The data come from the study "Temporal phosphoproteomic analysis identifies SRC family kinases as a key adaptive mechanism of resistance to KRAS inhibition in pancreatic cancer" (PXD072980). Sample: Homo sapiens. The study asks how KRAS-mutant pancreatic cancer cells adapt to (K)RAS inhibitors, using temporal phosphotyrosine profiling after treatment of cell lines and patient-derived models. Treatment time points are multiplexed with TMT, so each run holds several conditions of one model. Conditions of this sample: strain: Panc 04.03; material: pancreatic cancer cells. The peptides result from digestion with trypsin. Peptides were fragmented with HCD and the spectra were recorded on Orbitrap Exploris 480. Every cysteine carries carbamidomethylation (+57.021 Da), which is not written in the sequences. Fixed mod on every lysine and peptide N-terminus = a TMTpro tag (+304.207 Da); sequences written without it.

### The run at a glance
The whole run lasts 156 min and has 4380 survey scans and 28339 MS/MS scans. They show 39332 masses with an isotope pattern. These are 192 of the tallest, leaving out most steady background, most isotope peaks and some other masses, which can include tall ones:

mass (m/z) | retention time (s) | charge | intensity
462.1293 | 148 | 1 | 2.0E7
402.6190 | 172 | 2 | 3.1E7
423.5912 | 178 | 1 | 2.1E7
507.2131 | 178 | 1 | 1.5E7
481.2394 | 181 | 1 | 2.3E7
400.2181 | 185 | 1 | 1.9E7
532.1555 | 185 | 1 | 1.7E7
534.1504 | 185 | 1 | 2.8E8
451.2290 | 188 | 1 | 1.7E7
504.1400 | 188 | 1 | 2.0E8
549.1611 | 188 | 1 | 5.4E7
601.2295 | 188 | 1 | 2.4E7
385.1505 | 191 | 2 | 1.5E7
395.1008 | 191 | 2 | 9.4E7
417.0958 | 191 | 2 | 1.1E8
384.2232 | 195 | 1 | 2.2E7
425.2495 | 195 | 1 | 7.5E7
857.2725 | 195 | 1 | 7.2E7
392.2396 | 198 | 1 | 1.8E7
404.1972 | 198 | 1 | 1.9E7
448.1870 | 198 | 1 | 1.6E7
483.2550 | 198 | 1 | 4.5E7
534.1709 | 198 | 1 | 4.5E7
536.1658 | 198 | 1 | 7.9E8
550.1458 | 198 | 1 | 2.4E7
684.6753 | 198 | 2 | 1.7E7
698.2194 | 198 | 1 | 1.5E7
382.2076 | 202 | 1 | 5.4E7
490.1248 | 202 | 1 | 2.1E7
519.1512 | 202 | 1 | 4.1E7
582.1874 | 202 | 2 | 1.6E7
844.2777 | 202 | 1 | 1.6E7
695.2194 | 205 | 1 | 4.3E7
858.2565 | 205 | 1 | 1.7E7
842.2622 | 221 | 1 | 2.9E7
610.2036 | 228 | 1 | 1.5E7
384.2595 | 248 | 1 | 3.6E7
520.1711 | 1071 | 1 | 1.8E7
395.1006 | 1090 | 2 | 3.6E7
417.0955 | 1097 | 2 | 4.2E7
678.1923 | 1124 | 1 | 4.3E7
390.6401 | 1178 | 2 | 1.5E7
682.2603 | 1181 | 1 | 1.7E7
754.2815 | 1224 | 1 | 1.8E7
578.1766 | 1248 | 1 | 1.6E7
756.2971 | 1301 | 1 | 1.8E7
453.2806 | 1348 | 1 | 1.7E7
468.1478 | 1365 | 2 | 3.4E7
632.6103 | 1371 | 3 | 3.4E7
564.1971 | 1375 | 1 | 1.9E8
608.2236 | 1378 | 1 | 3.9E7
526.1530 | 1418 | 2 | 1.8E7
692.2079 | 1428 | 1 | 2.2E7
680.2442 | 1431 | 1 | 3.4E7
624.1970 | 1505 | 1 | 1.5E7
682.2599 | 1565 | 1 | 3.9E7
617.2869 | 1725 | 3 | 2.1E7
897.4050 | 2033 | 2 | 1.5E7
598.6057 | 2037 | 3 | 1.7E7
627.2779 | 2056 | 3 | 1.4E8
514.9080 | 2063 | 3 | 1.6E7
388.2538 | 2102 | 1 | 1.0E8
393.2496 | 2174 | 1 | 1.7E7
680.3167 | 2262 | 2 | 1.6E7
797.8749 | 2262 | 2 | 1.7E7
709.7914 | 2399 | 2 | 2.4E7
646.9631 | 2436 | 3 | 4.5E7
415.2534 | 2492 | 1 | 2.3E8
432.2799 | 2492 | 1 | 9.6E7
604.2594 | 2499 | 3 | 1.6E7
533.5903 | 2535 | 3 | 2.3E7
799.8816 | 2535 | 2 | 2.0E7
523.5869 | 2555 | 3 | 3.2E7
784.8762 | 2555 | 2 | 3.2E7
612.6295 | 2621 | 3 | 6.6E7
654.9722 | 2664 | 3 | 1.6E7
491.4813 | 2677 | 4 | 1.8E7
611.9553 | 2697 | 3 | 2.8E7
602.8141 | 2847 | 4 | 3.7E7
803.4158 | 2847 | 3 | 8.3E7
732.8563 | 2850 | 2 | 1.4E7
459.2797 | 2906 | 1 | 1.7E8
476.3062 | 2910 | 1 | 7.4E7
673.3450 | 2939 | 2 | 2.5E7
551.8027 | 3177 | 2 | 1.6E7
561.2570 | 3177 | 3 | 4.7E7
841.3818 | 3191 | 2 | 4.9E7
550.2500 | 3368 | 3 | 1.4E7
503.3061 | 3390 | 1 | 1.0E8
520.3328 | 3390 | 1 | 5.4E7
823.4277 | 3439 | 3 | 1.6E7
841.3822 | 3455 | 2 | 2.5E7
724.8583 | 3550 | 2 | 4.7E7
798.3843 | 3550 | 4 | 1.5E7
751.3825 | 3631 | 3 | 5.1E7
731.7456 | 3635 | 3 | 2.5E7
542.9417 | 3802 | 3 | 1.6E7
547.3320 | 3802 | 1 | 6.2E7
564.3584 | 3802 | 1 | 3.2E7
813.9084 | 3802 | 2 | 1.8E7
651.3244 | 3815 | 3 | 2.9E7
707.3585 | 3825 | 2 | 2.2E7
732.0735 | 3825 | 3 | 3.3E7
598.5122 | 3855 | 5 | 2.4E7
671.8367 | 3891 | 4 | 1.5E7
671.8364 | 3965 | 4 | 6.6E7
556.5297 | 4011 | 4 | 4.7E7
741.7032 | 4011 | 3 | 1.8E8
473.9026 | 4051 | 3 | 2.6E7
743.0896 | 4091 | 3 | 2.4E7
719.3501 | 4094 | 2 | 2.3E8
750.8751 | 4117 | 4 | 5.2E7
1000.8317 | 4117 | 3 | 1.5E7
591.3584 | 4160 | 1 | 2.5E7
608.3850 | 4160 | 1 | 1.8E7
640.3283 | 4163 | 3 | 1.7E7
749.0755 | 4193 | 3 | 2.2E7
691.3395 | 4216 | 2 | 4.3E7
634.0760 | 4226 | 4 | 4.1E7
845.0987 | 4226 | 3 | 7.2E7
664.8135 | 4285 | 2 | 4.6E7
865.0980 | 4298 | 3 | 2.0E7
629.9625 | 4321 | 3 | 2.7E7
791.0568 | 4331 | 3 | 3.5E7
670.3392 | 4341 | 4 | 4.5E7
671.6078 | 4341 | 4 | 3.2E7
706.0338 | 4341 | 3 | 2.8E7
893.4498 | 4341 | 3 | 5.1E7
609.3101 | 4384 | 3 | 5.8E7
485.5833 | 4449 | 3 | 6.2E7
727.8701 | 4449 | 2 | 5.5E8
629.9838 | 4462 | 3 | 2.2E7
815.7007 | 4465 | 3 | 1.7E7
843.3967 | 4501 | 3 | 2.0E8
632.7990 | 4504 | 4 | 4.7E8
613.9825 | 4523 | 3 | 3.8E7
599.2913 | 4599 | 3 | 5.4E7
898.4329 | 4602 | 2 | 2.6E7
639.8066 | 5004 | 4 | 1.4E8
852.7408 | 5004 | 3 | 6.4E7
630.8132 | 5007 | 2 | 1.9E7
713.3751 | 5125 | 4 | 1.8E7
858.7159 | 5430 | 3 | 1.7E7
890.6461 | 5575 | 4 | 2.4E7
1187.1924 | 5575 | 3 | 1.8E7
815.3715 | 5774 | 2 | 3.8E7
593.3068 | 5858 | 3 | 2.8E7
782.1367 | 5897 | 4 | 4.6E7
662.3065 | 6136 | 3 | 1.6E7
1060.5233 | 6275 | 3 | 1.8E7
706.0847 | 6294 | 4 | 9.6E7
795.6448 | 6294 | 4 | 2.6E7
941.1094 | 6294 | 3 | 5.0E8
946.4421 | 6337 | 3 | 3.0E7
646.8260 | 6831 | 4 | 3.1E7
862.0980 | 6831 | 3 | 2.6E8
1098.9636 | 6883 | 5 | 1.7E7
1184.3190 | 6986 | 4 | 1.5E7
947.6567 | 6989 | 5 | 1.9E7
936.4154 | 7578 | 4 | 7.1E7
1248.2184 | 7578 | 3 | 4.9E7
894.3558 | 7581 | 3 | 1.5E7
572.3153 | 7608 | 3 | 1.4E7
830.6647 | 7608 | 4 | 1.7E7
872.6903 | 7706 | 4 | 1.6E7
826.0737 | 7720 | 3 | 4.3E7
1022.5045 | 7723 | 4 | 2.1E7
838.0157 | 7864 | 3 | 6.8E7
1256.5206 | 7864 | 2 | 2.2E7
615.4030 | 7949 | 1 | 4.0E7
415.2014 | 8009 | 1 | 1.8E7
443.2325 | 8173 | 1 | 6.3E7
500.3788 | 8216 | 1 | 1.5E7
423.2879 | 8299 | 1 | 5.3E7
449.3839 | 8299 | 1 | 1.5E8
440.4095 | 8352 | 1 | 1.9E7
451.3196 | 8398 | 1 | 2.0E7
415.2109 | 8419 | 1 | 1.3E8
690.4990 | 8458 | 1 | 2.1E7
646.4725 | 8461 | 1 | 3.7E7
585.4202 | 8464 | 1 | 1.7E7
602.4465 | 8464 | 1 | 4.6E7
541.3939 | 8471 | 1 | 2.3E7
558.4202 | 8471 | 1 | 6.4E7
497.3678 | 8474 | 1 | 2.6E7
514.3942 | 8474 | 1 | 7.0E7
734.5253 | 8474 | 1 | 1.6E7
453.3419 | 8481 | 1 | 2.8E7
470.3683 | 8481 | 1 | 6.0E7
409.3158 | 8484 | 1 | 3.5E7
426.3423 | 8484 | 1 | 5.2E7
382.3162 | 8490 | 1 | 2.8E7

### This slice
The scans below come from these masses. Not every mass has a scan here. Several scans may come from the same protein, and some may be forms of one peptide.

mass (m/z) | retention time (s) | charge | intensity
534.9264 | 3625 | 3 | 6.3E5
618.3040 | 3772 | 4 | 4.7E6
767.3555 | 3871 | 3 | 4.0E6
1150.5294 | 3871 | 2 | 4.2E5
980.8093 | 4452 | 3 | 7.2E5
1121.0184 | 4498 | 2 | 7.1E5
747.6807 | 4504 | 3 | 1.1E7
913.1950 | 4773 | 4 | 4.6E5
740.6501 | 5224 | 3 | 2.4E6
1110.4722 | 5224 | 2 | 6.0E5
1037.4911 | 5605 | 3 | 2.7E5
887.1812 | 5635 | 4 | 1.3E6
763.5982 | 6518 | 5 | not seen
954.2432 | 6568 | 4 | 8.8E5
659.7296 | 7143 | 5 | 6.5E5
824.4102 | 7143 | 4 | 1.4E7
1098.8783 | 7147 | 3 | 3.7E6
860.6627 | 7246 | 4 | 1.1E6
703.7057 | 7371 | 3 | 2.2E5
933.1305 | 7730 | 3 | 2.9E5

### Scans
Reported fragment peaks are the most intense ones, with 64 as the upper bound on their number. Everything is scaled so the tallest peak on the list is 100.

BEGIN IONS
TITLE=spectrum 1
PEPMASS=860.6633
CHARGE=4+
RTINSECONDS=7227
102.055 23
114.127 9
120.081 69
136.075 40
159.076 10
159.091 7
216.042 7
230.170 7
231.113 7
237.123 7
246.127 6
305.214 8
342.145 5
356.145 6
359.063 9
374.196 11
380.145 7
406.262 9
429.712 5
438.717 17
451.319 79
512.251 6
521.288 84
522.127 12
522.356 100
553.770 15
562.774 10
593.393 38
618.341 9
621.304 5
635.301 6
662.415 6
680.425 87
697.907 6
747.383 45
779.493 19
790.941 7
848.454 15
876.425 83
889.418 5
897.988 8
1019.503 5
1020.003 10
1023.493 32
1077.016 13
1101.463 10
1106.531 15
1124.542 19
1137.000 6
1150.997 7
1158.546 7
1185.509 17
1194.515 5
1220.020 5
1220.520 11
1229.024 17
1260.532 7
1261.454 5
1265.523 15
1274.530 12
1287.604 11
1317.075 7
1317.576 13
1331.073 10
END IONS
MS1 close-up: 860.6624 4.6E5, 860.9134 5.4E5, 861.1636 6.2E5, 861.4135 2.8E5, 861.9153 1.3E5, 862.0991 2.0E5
Candidate: TDPEEFTYDY(+79.97)VDADRVSCIVSAAK - 98%
From: Actin filament-associated protein 1-like 2 (AFAP1L2, Q8N4X5)
Labelled peaks:
- 102.055: imm E
- 120.081: imm F
- 136.075: imm Y
- 159.076: int SA
- 216.042: imm Y(ph)
- 305.214: whole tag
- 356.145: int PEE
- 359.063: int DY(+79.97)
- 380.145: int TYD
- 406.262: b1
- 451.319: y1
- 521.288: b2
- 522.127: int YDY(+79.97)
- 522.356: y2
- 593.393: y3
- 618.341: b3
- 662.415: y4-H2O
- 680.425: y4
- 697.907: y10^2
- 747.383: b4
- 779.493: y5
- 790.941: y12^2
- 848.454: y13^2
- 876.425: b5
- 897.988: y14^2
- 1019.503: y15^2
- 1020.003: y15^2 13C
- 1023.493: b6
- 1077.016: y16^2
- 1101.463: b15^2
- 1106.531: b7-H2O
- 1124.542: b7
- 1150.997: b16^2
- 1158.546: y17^2
- 1185.509: b17-H2O^2
- 1194.515: b17^2
- 1265.523: b18-H2O^2
- 1274.530: b18^2
- 1287.604: b8
- 1331.073: b19^2

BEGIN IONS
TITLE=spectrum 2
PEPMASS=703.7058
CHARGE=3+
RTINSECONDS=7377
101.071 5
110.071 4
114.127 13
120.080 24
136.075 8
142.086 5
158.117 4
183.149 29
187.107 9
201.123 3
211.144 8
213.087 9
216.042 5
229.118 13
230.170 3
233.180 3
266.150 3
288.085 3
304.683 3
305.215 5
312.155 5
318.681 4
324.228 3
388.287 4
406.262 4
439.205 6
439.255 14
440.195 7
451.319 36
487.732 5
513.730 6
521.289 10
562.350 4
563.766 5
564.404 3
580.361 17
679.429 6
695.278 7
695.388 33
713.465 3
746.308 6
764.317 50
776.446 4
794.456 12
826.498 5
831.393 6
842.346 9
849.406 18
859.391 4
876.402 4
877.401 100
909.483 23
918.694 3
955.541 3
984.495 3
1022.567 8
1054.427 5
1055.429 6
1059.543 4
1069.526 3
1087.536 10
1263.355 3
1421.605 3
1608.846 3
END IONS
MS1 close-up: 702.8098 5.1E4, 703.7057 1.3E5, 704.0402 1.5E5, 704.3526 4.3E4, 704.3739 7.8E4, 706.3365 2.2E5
Candidate: TDY(+79.97)IPLLDVDEK - 99%
From: Microtubule-associated protein 4 (MAP4, P27816)
Labelled peaks:
- 136.075: imm Y
- 183.149: int IP-CO
- 201.123: int LD-CO
- 211.144: int IP
- 216.042: imm Y(ph)
- 229.118: int LD
- 305.215: whole tag
- 324.228: int IPL
- 406.262: b1
- 439.255: int PLLD
- 451.319: y1
- 521.289: b2
- 562.350: y2-H2O
- 580.361: y2
- 695.388: y3
- 746.308: b3-H2O
- 764.317: b3
- 776.446: y4-H2O
- 794.456: y4
- 849.406: a4
- 859.391: b4-H2O
- 877.401: b4
- 909.483: y5
- 1022.567: y6
- 1059.543: a6
- 1069.526: b6-H2O
- 1087.536: b6

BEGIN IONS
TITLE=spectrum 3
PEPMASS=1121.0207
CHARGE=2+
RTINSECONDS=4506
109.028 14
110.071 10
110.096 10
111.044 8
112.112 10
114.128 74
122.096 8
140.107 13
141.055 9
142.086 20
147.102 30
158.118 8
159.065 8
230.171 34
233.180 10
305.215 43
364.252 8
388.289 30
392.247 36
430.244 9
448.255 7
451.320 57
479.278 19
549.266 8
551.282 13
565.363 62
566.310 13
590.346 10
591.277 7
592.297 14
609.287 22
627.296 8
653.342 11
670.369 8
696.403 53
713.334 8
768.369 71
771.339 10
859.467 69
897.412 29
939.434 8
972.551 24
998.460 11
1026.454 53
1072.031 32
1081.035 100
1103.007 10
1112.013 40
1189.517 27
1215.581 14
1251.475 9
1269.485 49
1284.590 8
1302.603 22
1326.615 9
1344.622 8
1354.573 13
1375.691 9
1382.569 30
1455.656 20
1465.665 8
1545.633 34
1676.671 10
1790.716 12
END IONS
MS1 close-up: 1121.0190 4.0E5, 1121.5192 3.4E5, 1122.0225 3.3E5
Candidate: SSSSDEEY(+79.97)IYMNK - 95%
From: Actin filament-associated protein 1-like 2 (AFAP1L2, Q8N4X5)
Labelled peaks:
- 305.215: whole tag
- 364.252: a1
- 392.247: b1
- 451.320: y1
- 479.278: b2
- 565.363: y2
- 566.310: b3
- 653.342: b4
- 696.403: y3
- 768.369: b5
- 859.467: y4
- 897.412: b6
- 972.551: y5
- 998.460: a7
- 1026.454: b7
- 1072.031: parent-H3PO4^2
- 1112.013: parent-H2O^2
- 1215.581: y6
- 1251.475: b8-H2O
- 1269.485: b8
- 1326.615: y7-H2O
- 1344.622: y7
- 1354.573: a9
- 1382.569: b9
- 1455.656: y8-H2O
- 1545.633: b10
- 1676.671: b11
- 1790.716: b12

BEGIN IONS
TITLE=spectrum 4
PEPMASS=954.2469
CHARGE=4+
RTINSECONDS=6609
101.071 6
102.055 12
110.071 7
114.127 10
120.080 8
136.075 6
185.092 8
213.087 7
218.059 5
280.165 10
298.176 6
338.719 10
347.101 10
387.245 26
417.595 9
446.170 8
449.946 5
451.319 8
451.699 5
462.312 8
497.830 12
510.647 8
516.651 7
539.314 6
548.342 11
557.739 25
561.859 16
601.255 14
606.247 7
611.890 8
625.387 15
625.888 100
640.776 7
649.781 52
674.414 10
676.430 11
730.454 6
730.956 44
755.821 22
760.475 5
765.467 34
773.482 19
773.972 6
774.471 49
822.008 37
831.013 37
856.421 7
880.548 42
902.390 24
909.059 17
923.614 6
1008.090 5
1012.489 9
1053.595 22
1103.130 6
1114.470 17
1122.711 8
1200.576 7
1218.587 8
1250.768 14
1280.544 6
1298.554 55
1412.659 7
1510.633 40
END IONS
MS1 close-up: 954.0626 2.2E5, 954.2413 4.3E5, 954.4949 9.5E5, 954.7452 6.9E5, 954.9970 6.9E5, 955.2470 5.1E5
Candidate: SKVAQQPLSLVGCEVVPDPSPDHLY(+79.97)SFR - 99%
From: Actin filament-associated protein 1-like 2 (AFAP1L2, Q8N4X5)
Labelled peaks:
- 101.071: imm Q
- 102.055: imm E
- 110.071: imm H
- 120.080: imm F
- 136.075: imm Y
- 185.092: int PS
- 213.087: int PD
- 218.059: int GC
- 280.165: int PLS-H2O
- 298.176: int PLS
- 347.101: int GCE
- 446.170: int VGCE
- 451.699: y6^2
- 462.312: b3^2
- 497.830: b4^2
- 557.739: y8^2
- 561.859: b5^2
- 601.255: y9^2
- 625.888: b6^2
- 640.776: y10-H2O^2
- 649.781: y10^2
- 674.414: b7^2
- 730.956: b8^2
- 755.821: y12^2
- 765.467: b9-H2O^2
- 774.471: b9^2
- 822.008: b10-H2O^2
- 831.013: b10^2
- 880.548: b11^2
- 902.390: y6
- 909.059: b12^2
- 923.614: b3
- 1053.595: b14^2
- 1103.130: b15^2
- 1114.470: y8
- 1122.711: b5
- 1250.768: b6
- 1280.544: y10-H2O
- 1298.554: y10
- 1510.633: y12

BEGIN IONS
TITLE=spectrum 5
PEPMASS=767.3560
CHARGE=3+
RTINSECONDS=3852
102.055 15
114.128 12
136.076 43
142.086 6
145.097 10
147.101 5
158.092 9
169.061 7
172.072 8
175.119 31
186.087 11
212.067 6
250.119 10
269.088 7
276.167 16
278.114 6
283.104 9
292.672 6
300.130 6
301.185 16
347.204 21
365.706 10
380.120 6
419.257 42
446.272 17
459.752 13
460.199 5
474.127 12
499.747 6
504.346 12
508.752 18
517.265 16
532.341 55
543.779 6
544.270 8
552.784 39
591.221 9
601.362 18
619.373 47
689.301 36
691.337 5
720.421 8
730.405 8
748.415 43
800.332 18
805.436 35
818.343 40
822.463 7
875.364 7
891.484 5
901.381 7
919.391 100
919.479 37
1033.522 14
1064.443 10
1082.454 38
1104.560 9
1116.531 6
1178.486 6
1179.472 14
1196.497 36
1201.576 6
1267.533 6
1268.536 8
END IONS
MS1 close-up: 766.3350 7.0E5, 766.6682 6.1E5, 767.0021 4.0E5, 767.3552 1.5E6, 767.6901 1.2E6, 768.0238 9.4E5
Candidate: NLSEGNNANYTEY(+79.97)VATR - 99%
From: Cyclin-dependent kinase-like 5 (CDKL5, O76039)
Labelled peaks:
- 102.055: imm E
- 136.076: imm Y
- 158.092: y1-NH3
- 172.072: int GN
- 175.119: y1
- 186.087: int NA
- 250.119: int NY-CO
- 276.167: y2
- 278.114: int NY
- 300.130: int NNA
- 347.204: y3
- 419.257: b1
- 446.272: y4
- 460.199: y7^2
- 474.127: int TEY(+79.97)
- 504.346: a2
- 532.341: b2
- 601.362: b3-H2O
- 619.373: b3
- 689.301: y5
- 720.421: a4
- 730.405: b4-H2O
- 748.415: b4
- 800.332: y6-H2O
- 805.436: b5
- 818.343: y6
- 891.484: a6
- 901.381: y7-H2O
- 919.391: y7
- 919.479: b6
- 1033.522: b7
- 1064.443: y8-H2O
- 1082.454: y8
- 1104.560: b8
- 1178.486: y9-H2O
- 1179.472: y9-NH3
- 1196.497: y9
- 1201.576: b9-NH3
- 1267.533: y10
- 1268.536: y10 13C

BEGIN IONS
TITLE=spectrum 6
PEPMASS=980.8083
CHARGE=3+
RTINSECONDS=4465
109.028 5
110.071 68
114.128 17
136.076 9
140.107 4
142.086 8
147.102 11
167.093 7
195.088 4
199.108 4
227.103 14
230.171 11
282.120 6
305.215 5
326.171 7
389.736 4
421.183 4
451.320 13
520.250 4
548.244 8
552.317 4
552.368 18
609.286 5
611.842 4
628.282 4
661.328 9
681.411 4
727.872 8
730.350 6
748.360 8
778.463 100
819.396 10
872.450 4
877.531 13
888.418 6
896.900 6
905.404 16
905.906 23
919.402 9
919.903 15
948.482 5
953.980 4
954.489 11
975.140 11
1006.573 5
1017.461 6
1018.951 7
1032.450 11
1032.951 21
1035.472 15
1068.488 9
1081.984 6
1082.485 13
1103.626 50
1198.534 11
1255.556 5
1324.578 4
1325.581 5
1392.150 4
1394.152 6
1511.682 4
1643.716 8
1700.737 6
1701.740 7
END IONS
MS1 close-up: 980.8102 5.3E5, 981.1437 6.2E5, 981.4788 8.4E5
Candidate: Y(+79.97)LSASEYGSSVDGHPEVPETK - 99%
From: Actin filament-associated protein 1-like 2 (AFAP1L2, Q8N4X5)
Labelled peaks:
- 110.071: imm H
- 136.076: imm Y
- 167.093: int GH-CO
- 195.088: int GH
- 199.108: int PE-CO
- 227.103: int PE
- 305.215: whole tag
- 326.171: int PEV
- 389.736: y4^2
- 421.183: int GHPE
- 451.320: y1
- 520.250: a1
- 548.244: b1
- 552.317: y7^2
- 552.368: y2
- 611.842: y8-H2O^2
- 661.328: b2
- 681.411: y3
- 730.350: b3-H2O
- 748.360: b3
- 778.463: y4
- 819.396: b4
- 877.531: y5
- 888.418: b5-H2O
- 919.402: b14^2
- 919.903: b14^2 13C
- 975.140: parent-NH3^3
- 1006.573: y6
- 1017.461: b6-H2O
- 1032.450: b16^2
- 1032.951: b16^2 13C
- 1035.472: b6
- 1081.984: b17^2
- 1082.485: b17^2 13C
- 1103.626: y7
- 1198.534: b7
- 1255.556: b8
- 1324.578: b9-H2O
- 1325.581: b9-H2O 13C
- 1643.716: b12
- 1700.737: b13
- 1701.740: b13 13C

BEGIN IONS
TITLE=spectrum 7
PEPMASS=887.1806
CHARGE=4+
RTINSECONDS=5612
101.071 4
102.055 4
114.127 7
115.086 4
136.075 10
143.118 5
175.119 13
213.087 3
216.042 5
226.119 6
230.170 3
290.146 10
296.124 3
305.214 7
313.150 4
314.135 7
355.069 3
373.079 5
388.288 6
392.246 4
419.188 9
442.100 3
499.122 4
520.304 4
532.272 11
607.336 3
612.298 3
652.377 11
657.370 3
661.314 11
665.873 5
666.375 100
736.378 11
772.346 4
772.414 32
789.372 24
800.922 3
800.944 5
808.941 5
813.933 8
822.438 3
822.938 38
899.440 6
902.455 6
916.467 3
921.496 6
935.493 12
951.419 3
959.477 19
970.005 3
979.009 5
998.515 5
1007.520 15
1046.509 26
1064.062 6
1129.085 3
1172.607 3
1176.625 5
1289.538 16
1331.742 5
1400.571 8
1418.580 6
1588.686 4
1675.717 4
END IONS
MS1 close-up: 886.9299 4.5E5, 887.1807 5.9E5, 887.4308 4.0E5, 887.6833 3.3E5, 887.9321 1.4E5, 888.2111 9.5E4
Candidate: unassigned

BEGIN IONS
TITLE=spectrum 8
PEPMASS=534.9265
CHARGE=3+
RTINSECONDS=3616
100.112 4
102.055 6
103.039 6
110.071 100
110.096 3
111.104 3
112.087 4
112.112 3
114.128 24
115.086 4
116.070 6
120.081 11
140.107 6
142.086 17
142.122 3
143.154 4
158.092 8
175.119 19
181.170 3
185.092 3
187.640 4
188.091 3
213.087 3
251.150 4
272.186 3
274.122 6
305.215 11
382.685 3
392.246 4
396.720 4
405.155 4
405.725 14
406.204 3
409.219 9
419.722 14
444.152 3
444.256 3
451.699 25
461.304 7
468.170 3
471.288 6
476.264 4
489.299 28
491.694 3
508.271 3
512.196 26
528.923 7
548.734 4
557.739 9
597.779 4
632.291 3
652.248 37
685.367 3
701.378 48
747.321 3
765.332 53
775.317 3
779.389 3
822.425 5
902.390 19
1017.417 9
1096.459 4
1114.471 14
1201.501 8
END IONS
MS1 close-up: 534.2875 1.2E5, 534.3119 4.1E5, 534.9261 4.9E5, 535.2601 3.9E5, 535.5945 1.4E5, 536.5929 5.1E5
Against scan 4, the neutral mass is about 2211.20 Da lighter. The peaks in common include scan 4's y6, y6^2, y8 and y8^2.
Candidate: PSPDHLY(+79.97)SFR - 99%
From: Actin filament-associated protein 1-like 2 (AFAP1L2, Q8N4X5)
Labelled peaks:
- 110.071: imm H
- 112.087: imm R-NH3
- 120.081: imm F
- 158.092: y1-NH3
- 175.119: y1
- 185.092: int SP
- 213.087: int PD
- 251.150: int HL
- 305.215: whole tag
- 409.219: y3
- 419.722: b5^2
- 444.152: int LY(+79.97)S
- 451.699: y6^2
- 461.304: a2
- 471.288: b2-H2O
- 476.264: b6^2
- 489.299: b2
- 528.923: parent-H2O^3
- 548.734: y8-H2O^2
- 557.739: y8^2
- 597.779: b7^2
- 632.291: b8-H2O^2
- 652.248: y4
- 701.378: b4
- 747.321: y5-H2O
- 765.332: y5
- 902.390: y6
- 1017.417: y7
- 1096.459: y8-H2O
- 1114.471: y8
- 1201.501: y9

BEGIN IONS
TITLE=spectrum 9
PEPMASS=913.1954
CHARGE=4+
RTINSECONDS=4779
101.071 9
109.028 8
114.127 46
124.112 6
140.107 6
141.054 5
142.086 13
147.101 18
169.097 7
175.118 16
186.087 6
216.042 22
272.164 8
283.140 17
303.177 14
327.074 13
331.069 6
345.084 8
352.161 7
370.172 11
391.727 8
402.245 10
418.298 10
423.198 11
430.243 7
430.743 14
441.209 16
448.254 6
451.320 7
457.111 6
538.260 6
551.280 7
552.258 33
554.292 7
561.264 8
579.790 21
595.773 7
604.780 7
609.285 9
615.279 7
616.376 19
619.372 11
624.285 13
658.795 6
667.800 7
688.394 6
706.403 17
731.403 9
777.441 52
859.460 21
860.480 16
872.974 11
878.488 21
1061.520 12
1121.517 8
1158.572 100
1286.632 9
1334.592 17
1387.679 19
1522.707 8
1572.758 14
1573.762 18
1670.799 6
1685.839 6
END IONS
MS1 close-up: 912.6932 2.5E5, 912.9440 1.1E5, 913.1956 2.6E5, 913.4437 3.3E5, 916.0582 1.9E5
Candidate: ISNSATY(+79.97)SGSVAPANSALGQTQPSDQDTLVQR via the M+2 peak - 98%
From: PDZ and LIM domain protein 5 (PDLIM5, Q96HC4)
Labelled peaks:
- 101.071: imm Q
- 169.097: int AP
- 175.118: y1
- 186.087: int AN
- 216.042: imm Y(ph)
- 283.140: int PAN
- 303.177: y2
- 327.074: int TY(+79.97)-H2O
- 331.069: int Y(+79.97)S
- 345.084: int TY(+79.97)
- 370.172: int PANS
- 402.245: y3
- 418.298: b1
- 441.209: int PANSA
- 554.292: int PANSAL
- 579.790: y10^2
- 616.376: y5
- 619.372: b3
- 688.394: b4-H2O
- 706.403: b4
- 731.403: y6
- 777.441: b5
- 859.460: y7
- 860.480: b6-H2O
- 878.488: b6
- 1061.520: y9
- 1121.517: b7
- 1158.572: y10
- 1286.632: y11
- 1334.592: b10-H2O
- 1387.679: y12
- 1522.707: b12
- 1572.758: y14
- 1573.762: y14 13C
- 1685.839: y15

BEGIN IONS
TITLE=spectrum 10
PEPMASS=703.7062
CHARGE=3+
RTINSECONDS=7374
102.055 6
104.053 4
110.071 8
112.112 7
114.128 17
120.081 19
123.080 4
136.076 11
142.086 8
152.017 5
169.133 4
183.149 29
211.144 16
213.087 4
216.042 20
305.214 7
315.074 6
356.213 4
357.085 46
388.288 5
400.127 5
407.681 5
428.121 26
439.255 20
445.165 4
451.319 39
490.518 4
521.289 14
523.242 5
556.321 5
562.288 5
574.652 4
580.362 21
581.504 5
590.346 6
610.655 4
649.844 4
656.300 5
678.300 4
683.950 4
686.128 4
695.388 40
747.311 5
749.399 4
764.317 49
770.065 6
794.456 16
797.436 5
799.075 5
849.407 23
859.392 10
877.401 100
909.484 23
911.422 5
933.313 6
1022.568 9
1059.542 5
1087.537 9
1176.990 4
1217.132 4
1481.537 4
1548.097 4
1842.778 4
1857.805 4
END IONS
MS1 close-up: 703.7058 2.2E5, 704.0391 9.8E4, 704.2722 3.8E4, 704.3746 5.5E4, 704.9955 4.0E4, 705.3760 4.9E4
Same precursor as scan 2 and at about the same time. Recurring here: scan 2's b4, b6, y1, y2, y3, y4, y5 and y6.
Candidate: TDY(+79.97)IPLLDVDEK - 99%
From: Microtubule-associated protein 4 (MAP4, P27816)
Labelled peaks:
- 102.055: imm E
- 136.076: imm Y
- 183.149: int IP-CO
- 211.144: int IP
- 216.042: imm Y(ph)
- 305.214: whole tag
- 439.255: int PLLD
- 451.319: y1
- 521.289: b2
- 580.362: y2
- 695.388: y3
- 764.317: b3
- 794.456: y4
- 849.407: a4
- 859.392: b4-H2O
- 877.401: b4
- 909.484: y5
- 1022.568: y6
- 1059.542: a6
- 1087.537: b6

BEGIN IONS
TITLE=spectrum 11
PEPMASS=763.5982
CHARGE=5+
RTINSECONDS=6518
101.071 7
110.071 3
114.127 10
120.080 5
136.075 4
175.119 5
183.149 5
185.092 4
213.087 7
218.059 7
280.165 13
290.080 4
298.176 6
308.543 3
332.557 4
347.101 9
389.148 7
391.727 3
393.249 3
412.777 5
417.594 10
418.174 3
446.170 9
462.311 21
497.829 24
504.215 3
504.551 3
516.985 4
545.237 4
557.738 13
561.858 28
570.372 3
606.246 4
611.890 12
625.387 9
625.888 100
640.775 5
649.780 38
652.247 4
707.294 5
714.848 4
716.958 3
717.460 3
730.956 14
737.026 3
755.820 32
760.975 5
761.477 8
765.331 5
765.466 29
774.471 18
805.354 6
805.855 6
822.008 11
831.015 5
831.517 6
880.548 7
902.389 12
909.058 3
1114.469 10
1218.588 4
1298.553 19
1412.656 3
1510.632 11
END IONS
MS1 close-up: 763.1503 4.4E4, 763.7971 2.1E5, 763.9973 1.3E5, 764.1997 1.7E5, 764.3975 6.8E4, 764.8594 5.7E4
The same neutral mass as scan 4, in a different charge state, but 2 min earlier. The peaks in common include that scan's b12^2, y6, y8, y8^2, y10, y10^2, y12 and y12^2.
Candidate: SKVAQQPLSLVGCEVVPDPSPDHLY(+79.97)SFR - 99%
From: Actin filament-associated protein 1-like 2 (AFAP1L2, Q8N4X5)
Labelled peaks:
- 101.071: imm Q
- 110.071: imm H
- 120.080: imm F
- 136.075: imm Y
- 175.119: y1
- 185.092: int PS
- 213.087: int PD
- 218.059: int GC
- 280.165: int PLS-H2O
- 290.080: int CE
- 298.176: int PLS
- 347.101: int GCE
- 389.148: int CEV
- 412.777: b2^2
- 446.170: int VGCE
- 462.311: b3^2
- 497.829: b4^2
- 504.215: y12^3
- 504.551: y12^3 13C
- 557.738: y8^2
- 561.858: b5^2
- 625.888: b6^2
- 640.775: y10-H2O^2
- 649.780: y10^2
- 652.247: y4
- 707.294: y11^2
- 730.956: b8^2
- 755.820: y12^2
- 765.331: y5
- 765.466: b9-H2O^2
- 774.471: b9^2
- 805.354: y13^2
- 805.855: y13^2 13C
- 822.008: b10-H2O^2
- 831.015: b10^2
- 831.517: b10^2 13C
- 880.548: b11^2
- 902.389: y6
- 909.058: b12^2
- 1114.469: y8
- 1298.553: y10
- 1510.632: y12

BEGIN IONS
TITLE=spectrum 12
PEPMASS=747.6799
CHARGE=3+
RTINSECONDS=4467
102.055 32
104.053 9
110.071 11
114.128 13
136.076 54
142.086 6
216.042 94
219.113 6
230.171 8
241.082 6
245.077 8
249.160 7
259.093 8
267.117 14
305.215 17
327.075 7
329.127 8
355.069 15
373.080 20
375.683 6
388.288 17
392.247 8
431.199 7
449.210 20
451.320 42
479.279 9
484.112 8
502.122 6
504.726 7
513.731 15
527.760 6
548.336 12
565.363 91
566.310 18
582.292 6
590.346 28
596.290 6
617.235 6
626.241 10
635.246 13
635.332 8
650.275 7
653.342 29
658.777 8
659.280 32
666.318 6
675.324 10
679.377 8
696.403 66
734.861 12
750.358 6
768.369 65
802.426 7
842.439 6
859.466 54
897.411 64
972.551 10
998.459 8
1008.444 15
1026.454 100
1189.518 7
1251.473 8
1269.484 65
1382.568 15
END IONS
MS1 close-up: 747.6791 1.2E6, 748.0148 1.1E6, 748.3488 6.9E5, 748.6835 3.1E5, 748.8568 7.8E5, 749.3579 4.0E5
Same neutral mass as scan 3, in a different charge state. The peaks in common include that scan's b7, b8, b9, y1, y2, y3, y4 and y5.
Candidate: SSSSDEEY(+79.97)IYMNK - 99%
From: Actin filament-associated protein 1-like 2 (AFAP1L2, Q8N4X5)
Labelled peaks:
- 102.055: imm E
- 104.053: imm M
- 136.076: imm Y
- 216.042: imm Y(ph)
- 241.082: int EE-H2O
- 245.077: int DE
- 259.093: int EE
- 305.215: whole tag
- 355.069: int EY(+79.97)-H2O
- 373.080: int EY(+79.97)
- 392.247: b1
- 451.320: y1
- 479.279: b2
- 484.112: int EEY(+79.97)-H2O
- 502.122: int EEY(+79.97)
- 548.336: y2-NH3
- 565.363: y2
- 566.310: b3
- 635.332: b4-H2O
- 653.342: b4
- 679.377: y3-NH3
- 696.403: y3
- 750.358: b5-H2O
- 768.369: b5
- 842.439: y4-NH3
- 859.466: y4
- 897.411: b6
- 972.551: y5
- 998.459: a7
- 1008.444: b7-H2O
- 1026.454: b7
- 1251.473: b8-H2O
- 1269.484: b8
- 1382.568: b9

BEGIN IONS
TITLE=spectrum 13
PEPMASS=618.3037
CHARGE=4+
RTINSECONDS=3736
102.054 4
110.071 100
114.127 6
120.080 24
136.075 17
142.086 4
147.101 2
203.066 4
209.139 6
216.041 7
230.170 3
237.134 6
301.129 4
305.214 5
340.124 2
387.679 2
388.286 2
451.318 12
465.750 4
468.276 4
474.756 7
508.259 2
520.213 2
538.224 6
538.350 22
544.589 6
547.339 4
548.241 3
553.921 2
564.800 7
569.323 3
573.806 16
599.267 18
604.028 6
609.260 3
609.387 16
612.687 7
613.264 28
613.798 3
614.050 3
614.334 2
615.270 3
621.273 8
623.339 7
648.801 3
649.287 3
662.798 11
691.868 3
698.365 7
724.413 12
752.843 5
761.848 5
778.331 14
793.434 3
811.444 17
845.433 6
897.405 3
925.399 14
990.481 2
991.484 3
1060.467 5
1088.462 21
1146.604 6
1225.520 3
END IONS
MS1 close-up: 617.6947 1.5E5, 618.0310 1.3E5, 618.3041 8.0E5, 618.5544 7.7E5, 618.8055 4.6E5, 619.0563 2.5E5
Candidate: Y(+79.97)TEFYHVPTHSDASK - 60% or YTEFY(+79.97)HVPTHSDASK - 35%
These differ only in where the modification sits.
From: PDZ and LIM domain protein 5 (PDLIM5, Q96HC4)
Labelled peaks under the best match:
- 102.054: imm E
- 110.071: imm H
- 120.080: imm F
- 136.075: imm Y
- 203.066: int SD
- 209.139: int HV-CO
- 216.041: imm Y(ph)
- 237.134: int HV
- 301.129: int YH
- 305.214: whole tag
- 340.124: int HSD
- 451.318: y1
- 465.750: y6-H2O^2
- 474.756: y6^2
- 538.224: int PTHSD
- 538.350: y2
- 548.241: b1
- 553.921: b10^3
- 564.800: y8-H2O^2
- 573.806: y8^2
- 609.260: int PTHSDA
- 609.387: y3
- 613.264: b6^2
- 613.798: parent-H2O^4
- 614.050: parent-NH3^4
- 614.334: y9-H2O^2
- 621.273: b12^3
- 623.339: y9^2
- 649.287: b2
- 662.798: b7^2
- 691.868: y10^2
- 724.413: y4
- 752.843: b9-H2O^2
- 761.848: b9^2
- 778.331: b3
- 793.434: y5-H2O
- 811.444: y5
- 897.405: a4
- 925.399: b4
- 1060.467: a5
- 1088.462: b5
- 1146.604: y8
- 1225.520: b6

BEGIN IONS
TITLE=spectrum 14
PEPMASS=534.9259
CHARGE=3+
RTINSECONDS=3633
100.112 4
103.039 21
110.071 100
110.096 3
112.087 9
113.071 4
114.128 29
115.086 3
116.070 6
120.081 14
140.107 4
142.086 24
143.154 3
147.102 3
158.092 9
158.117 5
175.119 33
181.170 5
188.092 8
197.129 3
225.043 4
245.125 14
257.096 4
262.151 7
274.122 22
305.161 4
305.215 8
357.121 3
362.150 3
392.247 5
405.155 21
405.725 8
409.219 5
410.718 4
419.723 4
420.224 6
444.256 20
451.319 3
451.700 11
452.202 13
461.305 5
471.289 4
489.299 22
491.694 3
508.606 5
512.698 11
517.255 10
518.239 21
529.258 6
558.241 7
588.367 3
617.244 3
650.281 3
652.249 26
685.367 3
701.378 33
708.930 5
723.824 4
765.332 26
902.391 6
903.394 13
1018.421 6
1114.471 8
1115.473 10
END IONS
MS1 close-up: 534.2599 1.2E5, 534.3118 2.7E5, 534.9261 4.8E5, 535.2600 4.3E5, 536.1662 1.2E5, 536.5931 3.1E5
The same precursor as scan 8 and at about the same time. Recurring here: scan 8's b5^2, y1, y3, y4, y5, y6, y6^2 and y8.
Candidate: PSPDHLY(+79.97)SFR - 99%
From: Actin filament-associated protein 1-like 2 (AFAP1L2, Q8N4X5)
Labelled peaks:
- 110.071: imm H
- 112.087: imm R-NH3
- 120.081: imm F
- 158.092: y1-NH3
- 175.119: y1
- 305.161: y2-NH3
- 305.215: whole tag
- 357.121: int LY(+79.97)
- 409.219: y3
- 410.718: b5-H2O^2
- 419.723: b5^2
- 451.700: y6^2
- 461.305: a2
- 471.289: b2-H2O
- 489.299: b2
- 652.249: y4
- 701.378: b4
- 765.332: y5
- 902.391: y6
- 1114.471: y8
- 1115.473: y8 13C

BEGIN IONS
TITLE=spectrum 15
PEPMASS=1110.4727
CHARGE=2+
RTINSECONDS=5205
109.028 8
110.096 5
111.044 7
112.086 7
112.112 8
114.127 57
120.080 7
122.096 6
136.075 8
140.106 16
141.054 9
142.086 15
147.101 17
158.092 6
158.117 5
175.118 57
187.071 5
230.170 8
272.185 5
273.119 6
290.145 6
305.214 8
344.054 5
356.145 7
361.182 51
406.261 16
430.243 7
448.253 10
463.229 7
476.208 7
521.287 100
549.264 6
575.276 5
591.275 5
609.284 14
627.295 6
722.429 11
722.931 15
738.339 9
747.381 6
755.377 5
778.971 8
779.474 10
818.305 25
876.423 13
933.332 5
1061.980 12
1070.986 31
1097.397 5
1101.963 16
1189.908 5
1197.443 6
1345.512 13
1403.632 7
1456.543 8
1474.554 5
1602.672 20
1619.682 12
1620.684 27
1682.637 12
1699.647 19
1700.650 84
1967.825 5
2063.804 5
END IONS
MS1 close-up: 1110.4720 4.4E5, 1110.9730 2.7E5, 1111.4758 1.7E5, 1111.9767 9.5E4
Relative to scan 1, this peptide measures about 1219.69 Da lighter. Shared peaks include scan 1's b1, b2, b4 and b5.
Candidate: TDPEEFTYDY(+79.97)VDADR - 95%
From: Actin filament-associated protein 1-like 2 (AFAP1L2, Q8N4X5)
Labelled peaks:
- 112.086: imm R-NH3
- 120.080: imm F
- 136.075: imm Y
- 158.092: y1-NH3
- 175.118: y1
- 187.071: int DA
- 273.119: y2-NH3
- 290.145: y2
- 305.214: whole tag
- 356.145: int PEE
- 361.182: y3
- 406.261: b1
- 476.208: y4
- 521.287: b2
- 575.276: y5
- 747.381: b4
- 818.305: y6
- 876.423: b5
- 933.332: y7
- 1101.963: parent-NH3^2
- 1197.443: y9
- 1699.647: y13

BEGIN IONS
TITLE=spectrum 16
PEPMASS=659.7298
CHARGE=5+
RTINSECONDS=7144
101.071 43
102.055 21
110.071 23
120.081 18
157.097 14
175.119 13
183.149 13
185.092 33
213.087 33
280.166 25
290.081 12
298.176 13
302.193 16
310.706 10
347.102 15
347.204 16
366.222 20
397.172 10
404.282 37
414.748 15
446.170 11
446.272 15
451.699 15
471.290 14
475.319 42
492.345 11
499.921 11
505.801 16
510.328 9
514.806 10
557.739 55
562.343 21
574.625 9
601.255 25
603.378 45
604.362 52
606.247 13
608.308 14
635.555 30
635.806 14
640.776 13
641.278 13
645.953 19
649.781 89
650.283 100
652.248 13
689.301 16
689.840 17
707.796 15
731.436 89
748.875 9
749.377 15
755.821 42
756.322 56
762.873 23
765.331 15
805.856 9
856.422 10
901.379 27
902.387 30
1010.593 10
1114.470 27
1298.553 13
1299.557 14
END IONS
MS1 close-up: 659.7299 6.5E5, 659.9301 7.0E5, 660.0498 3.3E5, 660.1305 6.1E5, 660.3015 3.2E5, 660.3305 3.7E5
Relative to scan 11, this peptide measures about 519.34 Da lighter. Shared peaks include scan 11's y4, y5, y6, y8, y8^2, y10, y10^2 and y12^2.
Candidate: VAQQPLSLVGCEVVPDPSPDHLY(+79.97)SFR - 90%
From: Actin filament-associated protein 1-like 2 (AFAP1L2, Q8N4X5)
Labelled peaks:
- 101.071: imm Q
- 102.055: imm E
- 110.071: imm H
- 120.081: imm F
- 157.097: int VG
- 175.119: y1
- 185.092: int PS
- 213.087: int PD
- 280.166: int PLS-H2O
- 290.081: int CE
- 298.176: int PLS
- 347.102: int GCE
- 397.172: int PDPS
- 404.282: b1
- 446.170: int VGCE
- 451.699: y6^2
- 475.319: b2
- 510.328: int PLSLV
- 557.739: y8^2
- 601.255: y9^2
- 603.378: b3
- 640.776: y10-H2O^2
- 641.278: y10-H2O^2 13C
- 649.781: y10^2
- 650.283: y10^2 13C
- 652.248: y4
- 731.436: b4
- 755.821: y12^2
- 756.322: y12^2 13C
- 765.331: y5
- 902.387: y6
- 1010.593: b7-H2O
- 1114.470: y8
- 1298.553: y10
- 1299.557: y10 13C

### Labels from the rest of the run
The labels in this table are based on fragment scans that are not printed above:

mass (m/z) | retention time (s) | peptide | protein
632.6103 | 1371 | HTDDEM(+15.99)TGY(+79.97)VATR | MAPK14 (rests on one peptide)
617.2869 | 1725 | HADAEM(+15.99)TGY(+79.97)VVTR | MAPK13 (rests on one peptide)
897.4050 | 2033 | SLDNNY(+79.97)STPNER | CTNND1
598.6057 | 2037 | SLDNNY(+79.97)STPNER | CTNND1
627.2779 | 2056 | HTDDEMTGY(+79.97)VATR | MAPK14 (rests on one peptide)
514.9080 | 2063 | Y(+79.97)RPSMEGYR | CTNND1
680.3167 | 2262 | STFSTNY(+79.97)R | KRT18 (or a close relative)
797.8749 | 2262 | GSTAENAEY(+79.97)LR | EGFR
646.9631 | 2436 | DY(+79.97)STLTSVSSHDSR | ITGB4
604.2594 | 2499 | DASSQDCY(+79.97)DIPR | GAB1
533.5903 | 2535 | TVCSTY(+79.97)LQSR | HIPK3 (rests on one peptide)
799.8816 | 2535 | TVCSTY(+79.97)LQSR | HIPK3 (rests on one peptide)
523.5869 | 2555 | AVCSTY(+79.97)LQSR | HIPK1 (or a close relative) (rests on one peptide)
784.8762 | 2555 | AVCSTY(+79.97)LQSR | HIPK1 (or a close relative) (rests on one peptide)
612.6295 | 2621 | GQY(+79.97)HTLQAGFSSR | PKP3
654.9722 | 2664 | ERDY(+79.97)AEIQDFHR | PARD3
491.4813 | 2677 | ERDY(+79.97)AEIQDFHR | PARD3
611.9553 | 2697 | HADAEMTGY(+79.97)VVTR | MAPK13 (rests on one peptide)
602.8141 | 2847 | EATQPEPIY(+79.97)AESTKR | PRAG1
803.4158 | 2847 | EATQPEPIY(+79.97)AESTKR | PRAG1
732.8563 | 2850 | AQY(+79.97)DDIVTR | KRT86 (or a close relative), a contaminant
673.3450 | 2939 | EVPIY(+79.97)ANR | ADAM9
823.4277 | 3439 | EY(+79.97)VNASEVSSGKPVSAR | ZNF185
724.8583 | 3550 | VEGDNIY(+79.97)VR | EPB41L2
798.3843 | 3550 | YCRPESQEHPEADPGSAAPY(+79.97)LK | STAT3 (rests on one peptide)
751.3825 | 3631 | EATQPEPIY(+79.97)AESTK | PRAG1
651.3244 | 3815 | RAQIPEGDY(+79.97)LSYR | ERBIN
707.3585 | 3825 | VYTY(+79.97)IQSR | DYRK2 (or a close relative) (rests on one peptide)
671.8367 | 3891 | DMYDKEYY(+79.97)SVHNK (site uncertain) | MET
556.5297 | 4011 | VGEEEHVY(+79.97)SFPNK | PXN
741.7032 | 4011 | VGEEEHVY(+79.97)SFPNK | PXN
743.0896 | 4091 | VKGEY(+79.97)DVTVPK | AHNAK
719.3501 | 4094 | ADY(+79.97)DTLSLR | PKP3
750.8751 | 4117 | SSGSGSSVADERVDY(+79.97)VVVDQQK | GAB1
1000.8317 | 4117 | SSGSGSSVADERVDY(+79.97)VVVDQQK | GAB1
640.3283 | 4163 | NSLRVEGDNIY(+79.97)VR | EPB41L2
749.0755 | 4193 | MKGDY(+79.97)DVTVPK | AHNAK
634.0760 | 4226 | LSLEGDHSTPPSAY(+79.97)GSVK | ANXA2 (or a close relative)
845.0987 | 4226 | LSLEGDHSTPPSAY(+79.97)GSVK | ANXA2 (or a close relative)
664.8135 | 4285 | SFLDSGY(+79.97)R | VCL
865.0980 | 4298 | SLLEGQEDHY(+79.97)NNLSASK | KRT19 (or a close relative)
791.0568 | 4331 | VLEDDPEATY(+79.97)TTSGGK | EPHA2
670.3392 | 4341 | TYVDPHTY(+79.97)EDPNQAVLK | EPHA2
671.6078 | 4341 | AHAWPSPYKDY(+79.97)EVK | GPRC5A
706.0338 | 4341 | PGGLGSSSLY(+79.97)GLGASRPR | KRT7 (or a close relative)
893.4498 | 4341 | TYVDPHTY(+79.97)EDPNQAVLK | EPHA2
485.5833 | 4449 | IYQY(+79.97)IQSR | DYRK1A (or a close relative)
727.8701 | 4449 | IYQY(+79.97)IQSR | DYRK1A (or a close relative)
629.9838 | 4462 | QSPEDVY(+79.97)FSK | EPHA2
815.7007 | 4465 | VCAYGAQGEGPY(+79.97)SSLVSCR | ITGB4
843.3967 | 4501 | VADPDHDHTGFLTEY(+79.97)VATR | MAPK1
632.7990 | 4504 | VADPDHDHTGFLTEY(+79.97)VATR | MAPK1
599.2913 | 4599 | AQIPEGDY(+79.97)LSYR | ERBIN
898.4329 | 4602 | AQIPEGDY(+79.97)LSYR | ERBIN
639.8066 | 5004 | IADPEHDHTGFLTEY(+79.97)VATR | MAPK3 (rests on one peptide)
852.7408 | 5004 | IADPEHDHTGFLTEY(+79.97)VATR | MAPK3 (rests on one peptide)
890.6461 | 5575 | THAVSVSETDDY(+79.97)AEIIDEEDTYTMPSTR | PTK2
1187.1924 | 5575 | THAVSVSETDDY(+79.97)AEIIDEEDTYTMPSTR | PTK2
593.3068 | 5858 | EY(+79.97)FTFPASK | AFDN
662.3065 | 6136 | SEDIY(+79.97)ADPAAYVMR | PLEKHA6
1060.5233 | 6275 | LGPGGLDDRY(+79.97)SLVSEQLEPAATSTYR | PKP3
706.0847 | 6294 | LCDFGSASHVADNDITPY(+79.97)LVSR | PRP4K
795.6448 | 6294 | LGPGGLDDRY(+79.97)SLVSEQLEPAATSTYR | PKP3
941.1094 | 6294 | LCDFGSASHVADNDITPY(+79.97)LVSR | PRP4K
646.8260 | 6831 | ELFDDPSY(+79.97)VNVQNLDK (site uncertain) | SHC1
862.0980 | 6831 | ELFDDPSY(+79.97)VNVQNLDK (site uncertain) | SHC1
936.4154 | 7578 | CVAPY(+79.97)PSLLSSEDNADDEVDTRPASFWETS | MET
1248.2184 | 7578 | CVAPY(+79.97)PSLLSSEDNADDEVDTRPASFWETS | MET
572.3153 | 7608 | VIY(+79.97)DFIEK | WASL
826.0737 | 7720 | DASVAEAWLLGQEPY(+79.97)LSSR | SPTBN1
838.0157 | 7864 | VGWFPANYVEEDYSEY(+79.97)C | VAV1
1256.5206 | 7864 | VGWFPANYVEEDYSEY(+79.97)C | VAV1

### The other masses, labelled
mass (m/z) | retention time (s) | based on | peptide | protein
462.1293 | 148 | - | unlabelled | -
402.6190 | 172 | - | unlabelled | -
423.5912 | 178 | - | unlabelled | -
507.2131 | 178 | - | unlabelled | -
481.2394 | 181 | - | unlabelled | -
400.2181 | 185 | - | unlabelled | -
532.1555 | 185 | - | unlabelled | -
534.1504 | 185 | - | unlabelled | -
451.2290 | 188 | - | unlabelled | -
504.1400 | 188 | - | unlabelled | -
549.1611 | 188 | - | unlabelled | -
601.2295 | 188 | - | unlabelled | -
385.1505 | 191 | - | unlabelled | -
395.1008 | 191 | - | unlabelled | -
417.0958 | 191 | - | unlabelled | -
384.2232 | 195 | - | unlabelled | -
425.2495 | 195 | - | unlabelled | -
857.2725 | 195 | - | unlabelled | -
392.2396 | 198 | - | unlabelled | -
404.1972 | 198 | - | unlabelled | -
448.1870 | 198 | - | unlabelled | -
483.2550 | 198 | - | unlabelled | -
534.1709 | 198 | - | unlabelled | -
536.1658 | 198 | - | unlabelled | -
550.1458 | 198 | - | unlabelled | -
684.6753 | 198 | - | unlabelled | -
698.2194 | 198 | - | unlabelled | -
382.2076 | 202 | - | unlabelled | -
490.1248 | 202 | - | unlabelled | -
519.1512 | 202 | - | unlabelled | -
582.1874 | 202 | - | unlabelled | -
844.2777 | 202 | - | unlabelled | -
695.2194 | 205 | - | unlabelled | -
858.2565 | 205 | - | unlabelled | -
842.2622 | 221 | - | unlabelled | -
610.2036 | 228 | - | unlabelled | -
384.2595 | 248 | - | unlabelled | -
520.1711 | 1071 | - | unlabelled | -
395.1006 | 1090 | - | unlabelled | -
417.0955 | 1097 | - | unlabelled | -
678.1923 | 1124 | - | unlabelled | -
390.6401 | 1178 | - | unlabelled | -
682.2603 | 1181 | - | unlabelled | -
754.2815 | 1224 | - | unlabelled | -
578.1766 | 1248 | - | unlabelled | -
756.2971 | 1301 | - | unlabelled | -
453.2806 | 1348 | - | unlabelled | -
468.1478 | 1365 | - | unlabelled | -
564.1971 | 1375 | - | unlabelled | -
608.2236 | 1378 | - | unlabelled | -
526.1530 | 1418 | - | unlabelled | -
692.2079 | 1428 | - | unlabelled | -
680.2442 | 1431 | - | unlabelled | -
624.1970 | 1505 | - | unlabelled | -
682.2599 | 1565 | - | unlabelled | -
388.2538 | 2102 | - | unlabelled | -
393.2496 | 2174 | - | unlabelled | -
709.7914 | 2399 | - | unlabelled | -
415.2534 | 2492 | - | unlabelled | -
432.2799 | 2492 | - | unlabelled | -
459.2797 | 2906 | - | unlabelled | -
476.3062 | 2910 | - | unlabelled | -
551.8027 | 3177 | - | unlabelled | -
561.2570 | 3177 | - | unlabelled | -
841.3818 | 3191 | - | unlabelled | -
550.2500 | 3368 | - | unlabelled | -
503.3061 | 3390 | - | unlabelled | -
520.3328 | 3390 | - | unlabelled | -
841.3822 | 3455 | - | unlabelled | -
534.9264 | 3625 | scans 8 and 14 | PSPDHLY(+79.97)SFR | AFAP1L2
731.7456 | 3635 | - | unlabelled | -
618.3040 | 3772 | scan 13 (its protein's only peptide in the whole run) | Y(+79.97)TEFYHVPTHSDASK (site uncertain) | PDLIM5 (rests on one peptide)
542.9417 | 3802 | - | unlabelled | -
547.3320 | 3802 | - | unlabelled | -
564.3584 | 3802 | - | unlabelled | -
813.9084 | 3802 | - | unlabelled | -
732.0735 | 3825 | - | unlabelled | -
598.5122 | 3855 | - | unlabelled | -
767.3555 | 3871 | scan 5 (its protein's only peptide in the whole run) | NLSEGNNANYTEY(+79.97)VATR | CDKL5 (rests on one peptide)
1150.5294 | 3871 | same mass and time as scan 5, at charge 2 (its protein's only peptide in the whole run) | NLSEGNNANYTEY(+79.97)VATR | CDKL5 (rests on one peptide)
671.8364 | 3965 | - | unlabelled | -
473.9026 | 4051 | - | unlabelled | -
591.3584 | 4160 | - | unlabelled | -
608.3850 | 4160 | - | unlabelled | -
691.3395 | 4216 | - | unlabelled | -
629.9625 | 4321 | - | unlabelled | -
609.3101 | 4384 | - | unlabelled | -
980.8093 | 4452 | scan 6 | Y(+79.97)LSASEYGSSVDGHPEVPETK | AFAP1L2
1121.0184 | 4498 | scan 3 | SSSSDEEY(+79.97)IYMNK | AFAP1L2
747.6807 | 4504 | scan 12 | SSSSDEEY(+79.97)IYMNK | AFAP1L2
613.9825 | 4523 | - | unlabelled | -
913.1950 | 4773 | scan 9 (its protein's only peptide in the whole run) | ISNSATY(+79.97)SGSVAPANSALGQTQPSDQDTLVQR via the M+2 peak | PDLIM5 (rests on one peptide)
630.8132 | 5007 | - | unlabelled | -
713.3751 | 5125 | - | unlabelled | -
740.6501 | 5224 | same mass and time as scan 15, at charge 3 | TDPEEFTYDY(+79.97)VDADR | AFAP1L2
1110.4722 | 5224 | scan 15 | TDPEEFTYDY(+79.97)VDADR | AFAP1L2
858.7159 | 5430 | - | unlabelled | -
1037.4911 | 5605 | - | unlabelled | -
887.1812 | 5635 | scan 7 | unlabelled | -
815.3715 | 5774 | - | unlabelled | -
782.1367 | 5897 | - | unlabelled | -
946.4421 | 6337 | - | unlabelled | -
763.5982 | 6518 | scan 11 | SKVAQQPLSLVGCEVVPDPSPDHLY(+79.97)SFR | AFAP1L2
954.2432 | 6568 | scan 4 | SKVAQQPLSLVGCEVVPDPSPDHLY(+79.97)SFR | AFAP1L2
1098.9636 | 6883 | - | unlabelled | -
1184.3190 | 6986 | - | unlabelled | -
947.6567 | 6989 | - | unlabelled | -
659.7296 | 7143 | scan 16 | VAQQPLSLVGCEVVPDPSPDHLY(+79.97)SFR | AFAP1L2
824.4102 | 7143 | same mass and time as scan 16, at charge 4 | VAQQPLSLVGCEVVPDPSPDHLY(+79.97)SFR | AFAP1L2
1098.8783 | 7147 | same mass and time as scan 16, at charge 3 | VAQQPLSLVGCEVVPDPSPDHLY(+79.97)SFR | AFAP1L2
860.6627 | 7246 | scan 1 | TDPEEFTYDY(+79.97)VDADRVSCIVSAAK | AFAP1L2
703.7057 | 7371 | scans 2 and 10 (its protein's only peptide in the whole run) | TDY(+79.97)IPLLDVDEK | MAP4 (rests on one peptide)
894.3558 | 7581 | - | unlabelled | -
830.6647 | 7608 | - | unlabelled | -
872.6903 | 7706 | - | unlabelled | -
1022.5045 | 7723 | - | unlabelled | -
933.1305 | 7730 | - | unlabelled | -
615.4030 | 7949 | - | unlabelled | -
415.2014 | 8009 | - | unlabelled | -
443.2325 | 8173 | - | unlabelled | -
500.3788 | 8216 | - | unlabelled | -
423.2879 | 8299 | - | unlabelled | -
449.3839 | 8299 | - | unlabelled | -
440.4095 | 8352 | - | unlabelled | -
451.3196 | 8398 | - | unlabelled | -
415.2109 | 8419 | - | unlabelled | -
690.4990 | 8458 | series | probably an ethoxylated polymer, in a series 44.026 Da apart in neutral mass | -
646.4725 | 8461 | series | probably an ethoxylated polymer, in a series 44.026 Da apart in neutral mass | -
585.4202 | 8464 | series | probably an ethoxylated polymer, in a series 44.026 Da apart in neutral mass | -
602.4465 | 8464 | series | probably an ethoxylated polymer, in a series 44.026 Da apart in neutral mass | -
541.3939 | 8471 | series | probably an ethoxylated polymer, in a series 44.026 Da apart in neutral mass | -
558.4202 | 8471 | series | probably an ethoxylated polymer, in a series 44.026 Da apart in neutral mass | -
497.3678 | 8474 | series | probably an ethoxylated polymer, in a series 44.026 Da apart in neutral mass | -
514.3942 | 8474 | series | probably an ethoxylated polymer, in a series 44.026 Da apart in neutral mass | -
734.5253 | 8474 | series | probably an ethoxylated polymer, in a series 44.026 Da apart in neutral mass | -
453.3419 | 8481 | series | probably an ethoxylated polymer, in a series 44.026 Da apart in neutral mass | -
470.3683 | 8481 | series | probably an ethoxylated polymer, in a series 44.026 Da apart in neutral mass | -
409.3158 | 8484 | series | probably an ethoxylated polymer, in a series 44.026 Da apart in neutral mass | -
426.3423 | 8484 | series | probably an ethoxylated polymer, in a series 44.026 Da apart in neutral mass | -
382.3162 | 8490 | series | probably an ethoxylated polymer, in a series 44.026 Da apart in neutral mass | -

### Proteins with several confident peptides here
- Scans 1, 3, 4, 6, 8, 11, 12, 14, 15 and 16: 7 peptides of Actin filament-associated protein 1-like 2 (AFAP1L2, Q8N4X5). These scans cover residues 47-59, 301-321, 389-416 and 450-473 of its 818 residues.
- Scans 9 and 13: 2 peptides of PDZ and LIM domain protein 5 (PDLIM5, Q96HC4). These scans cover residues 247-261 and 376-407 of its 596 residues.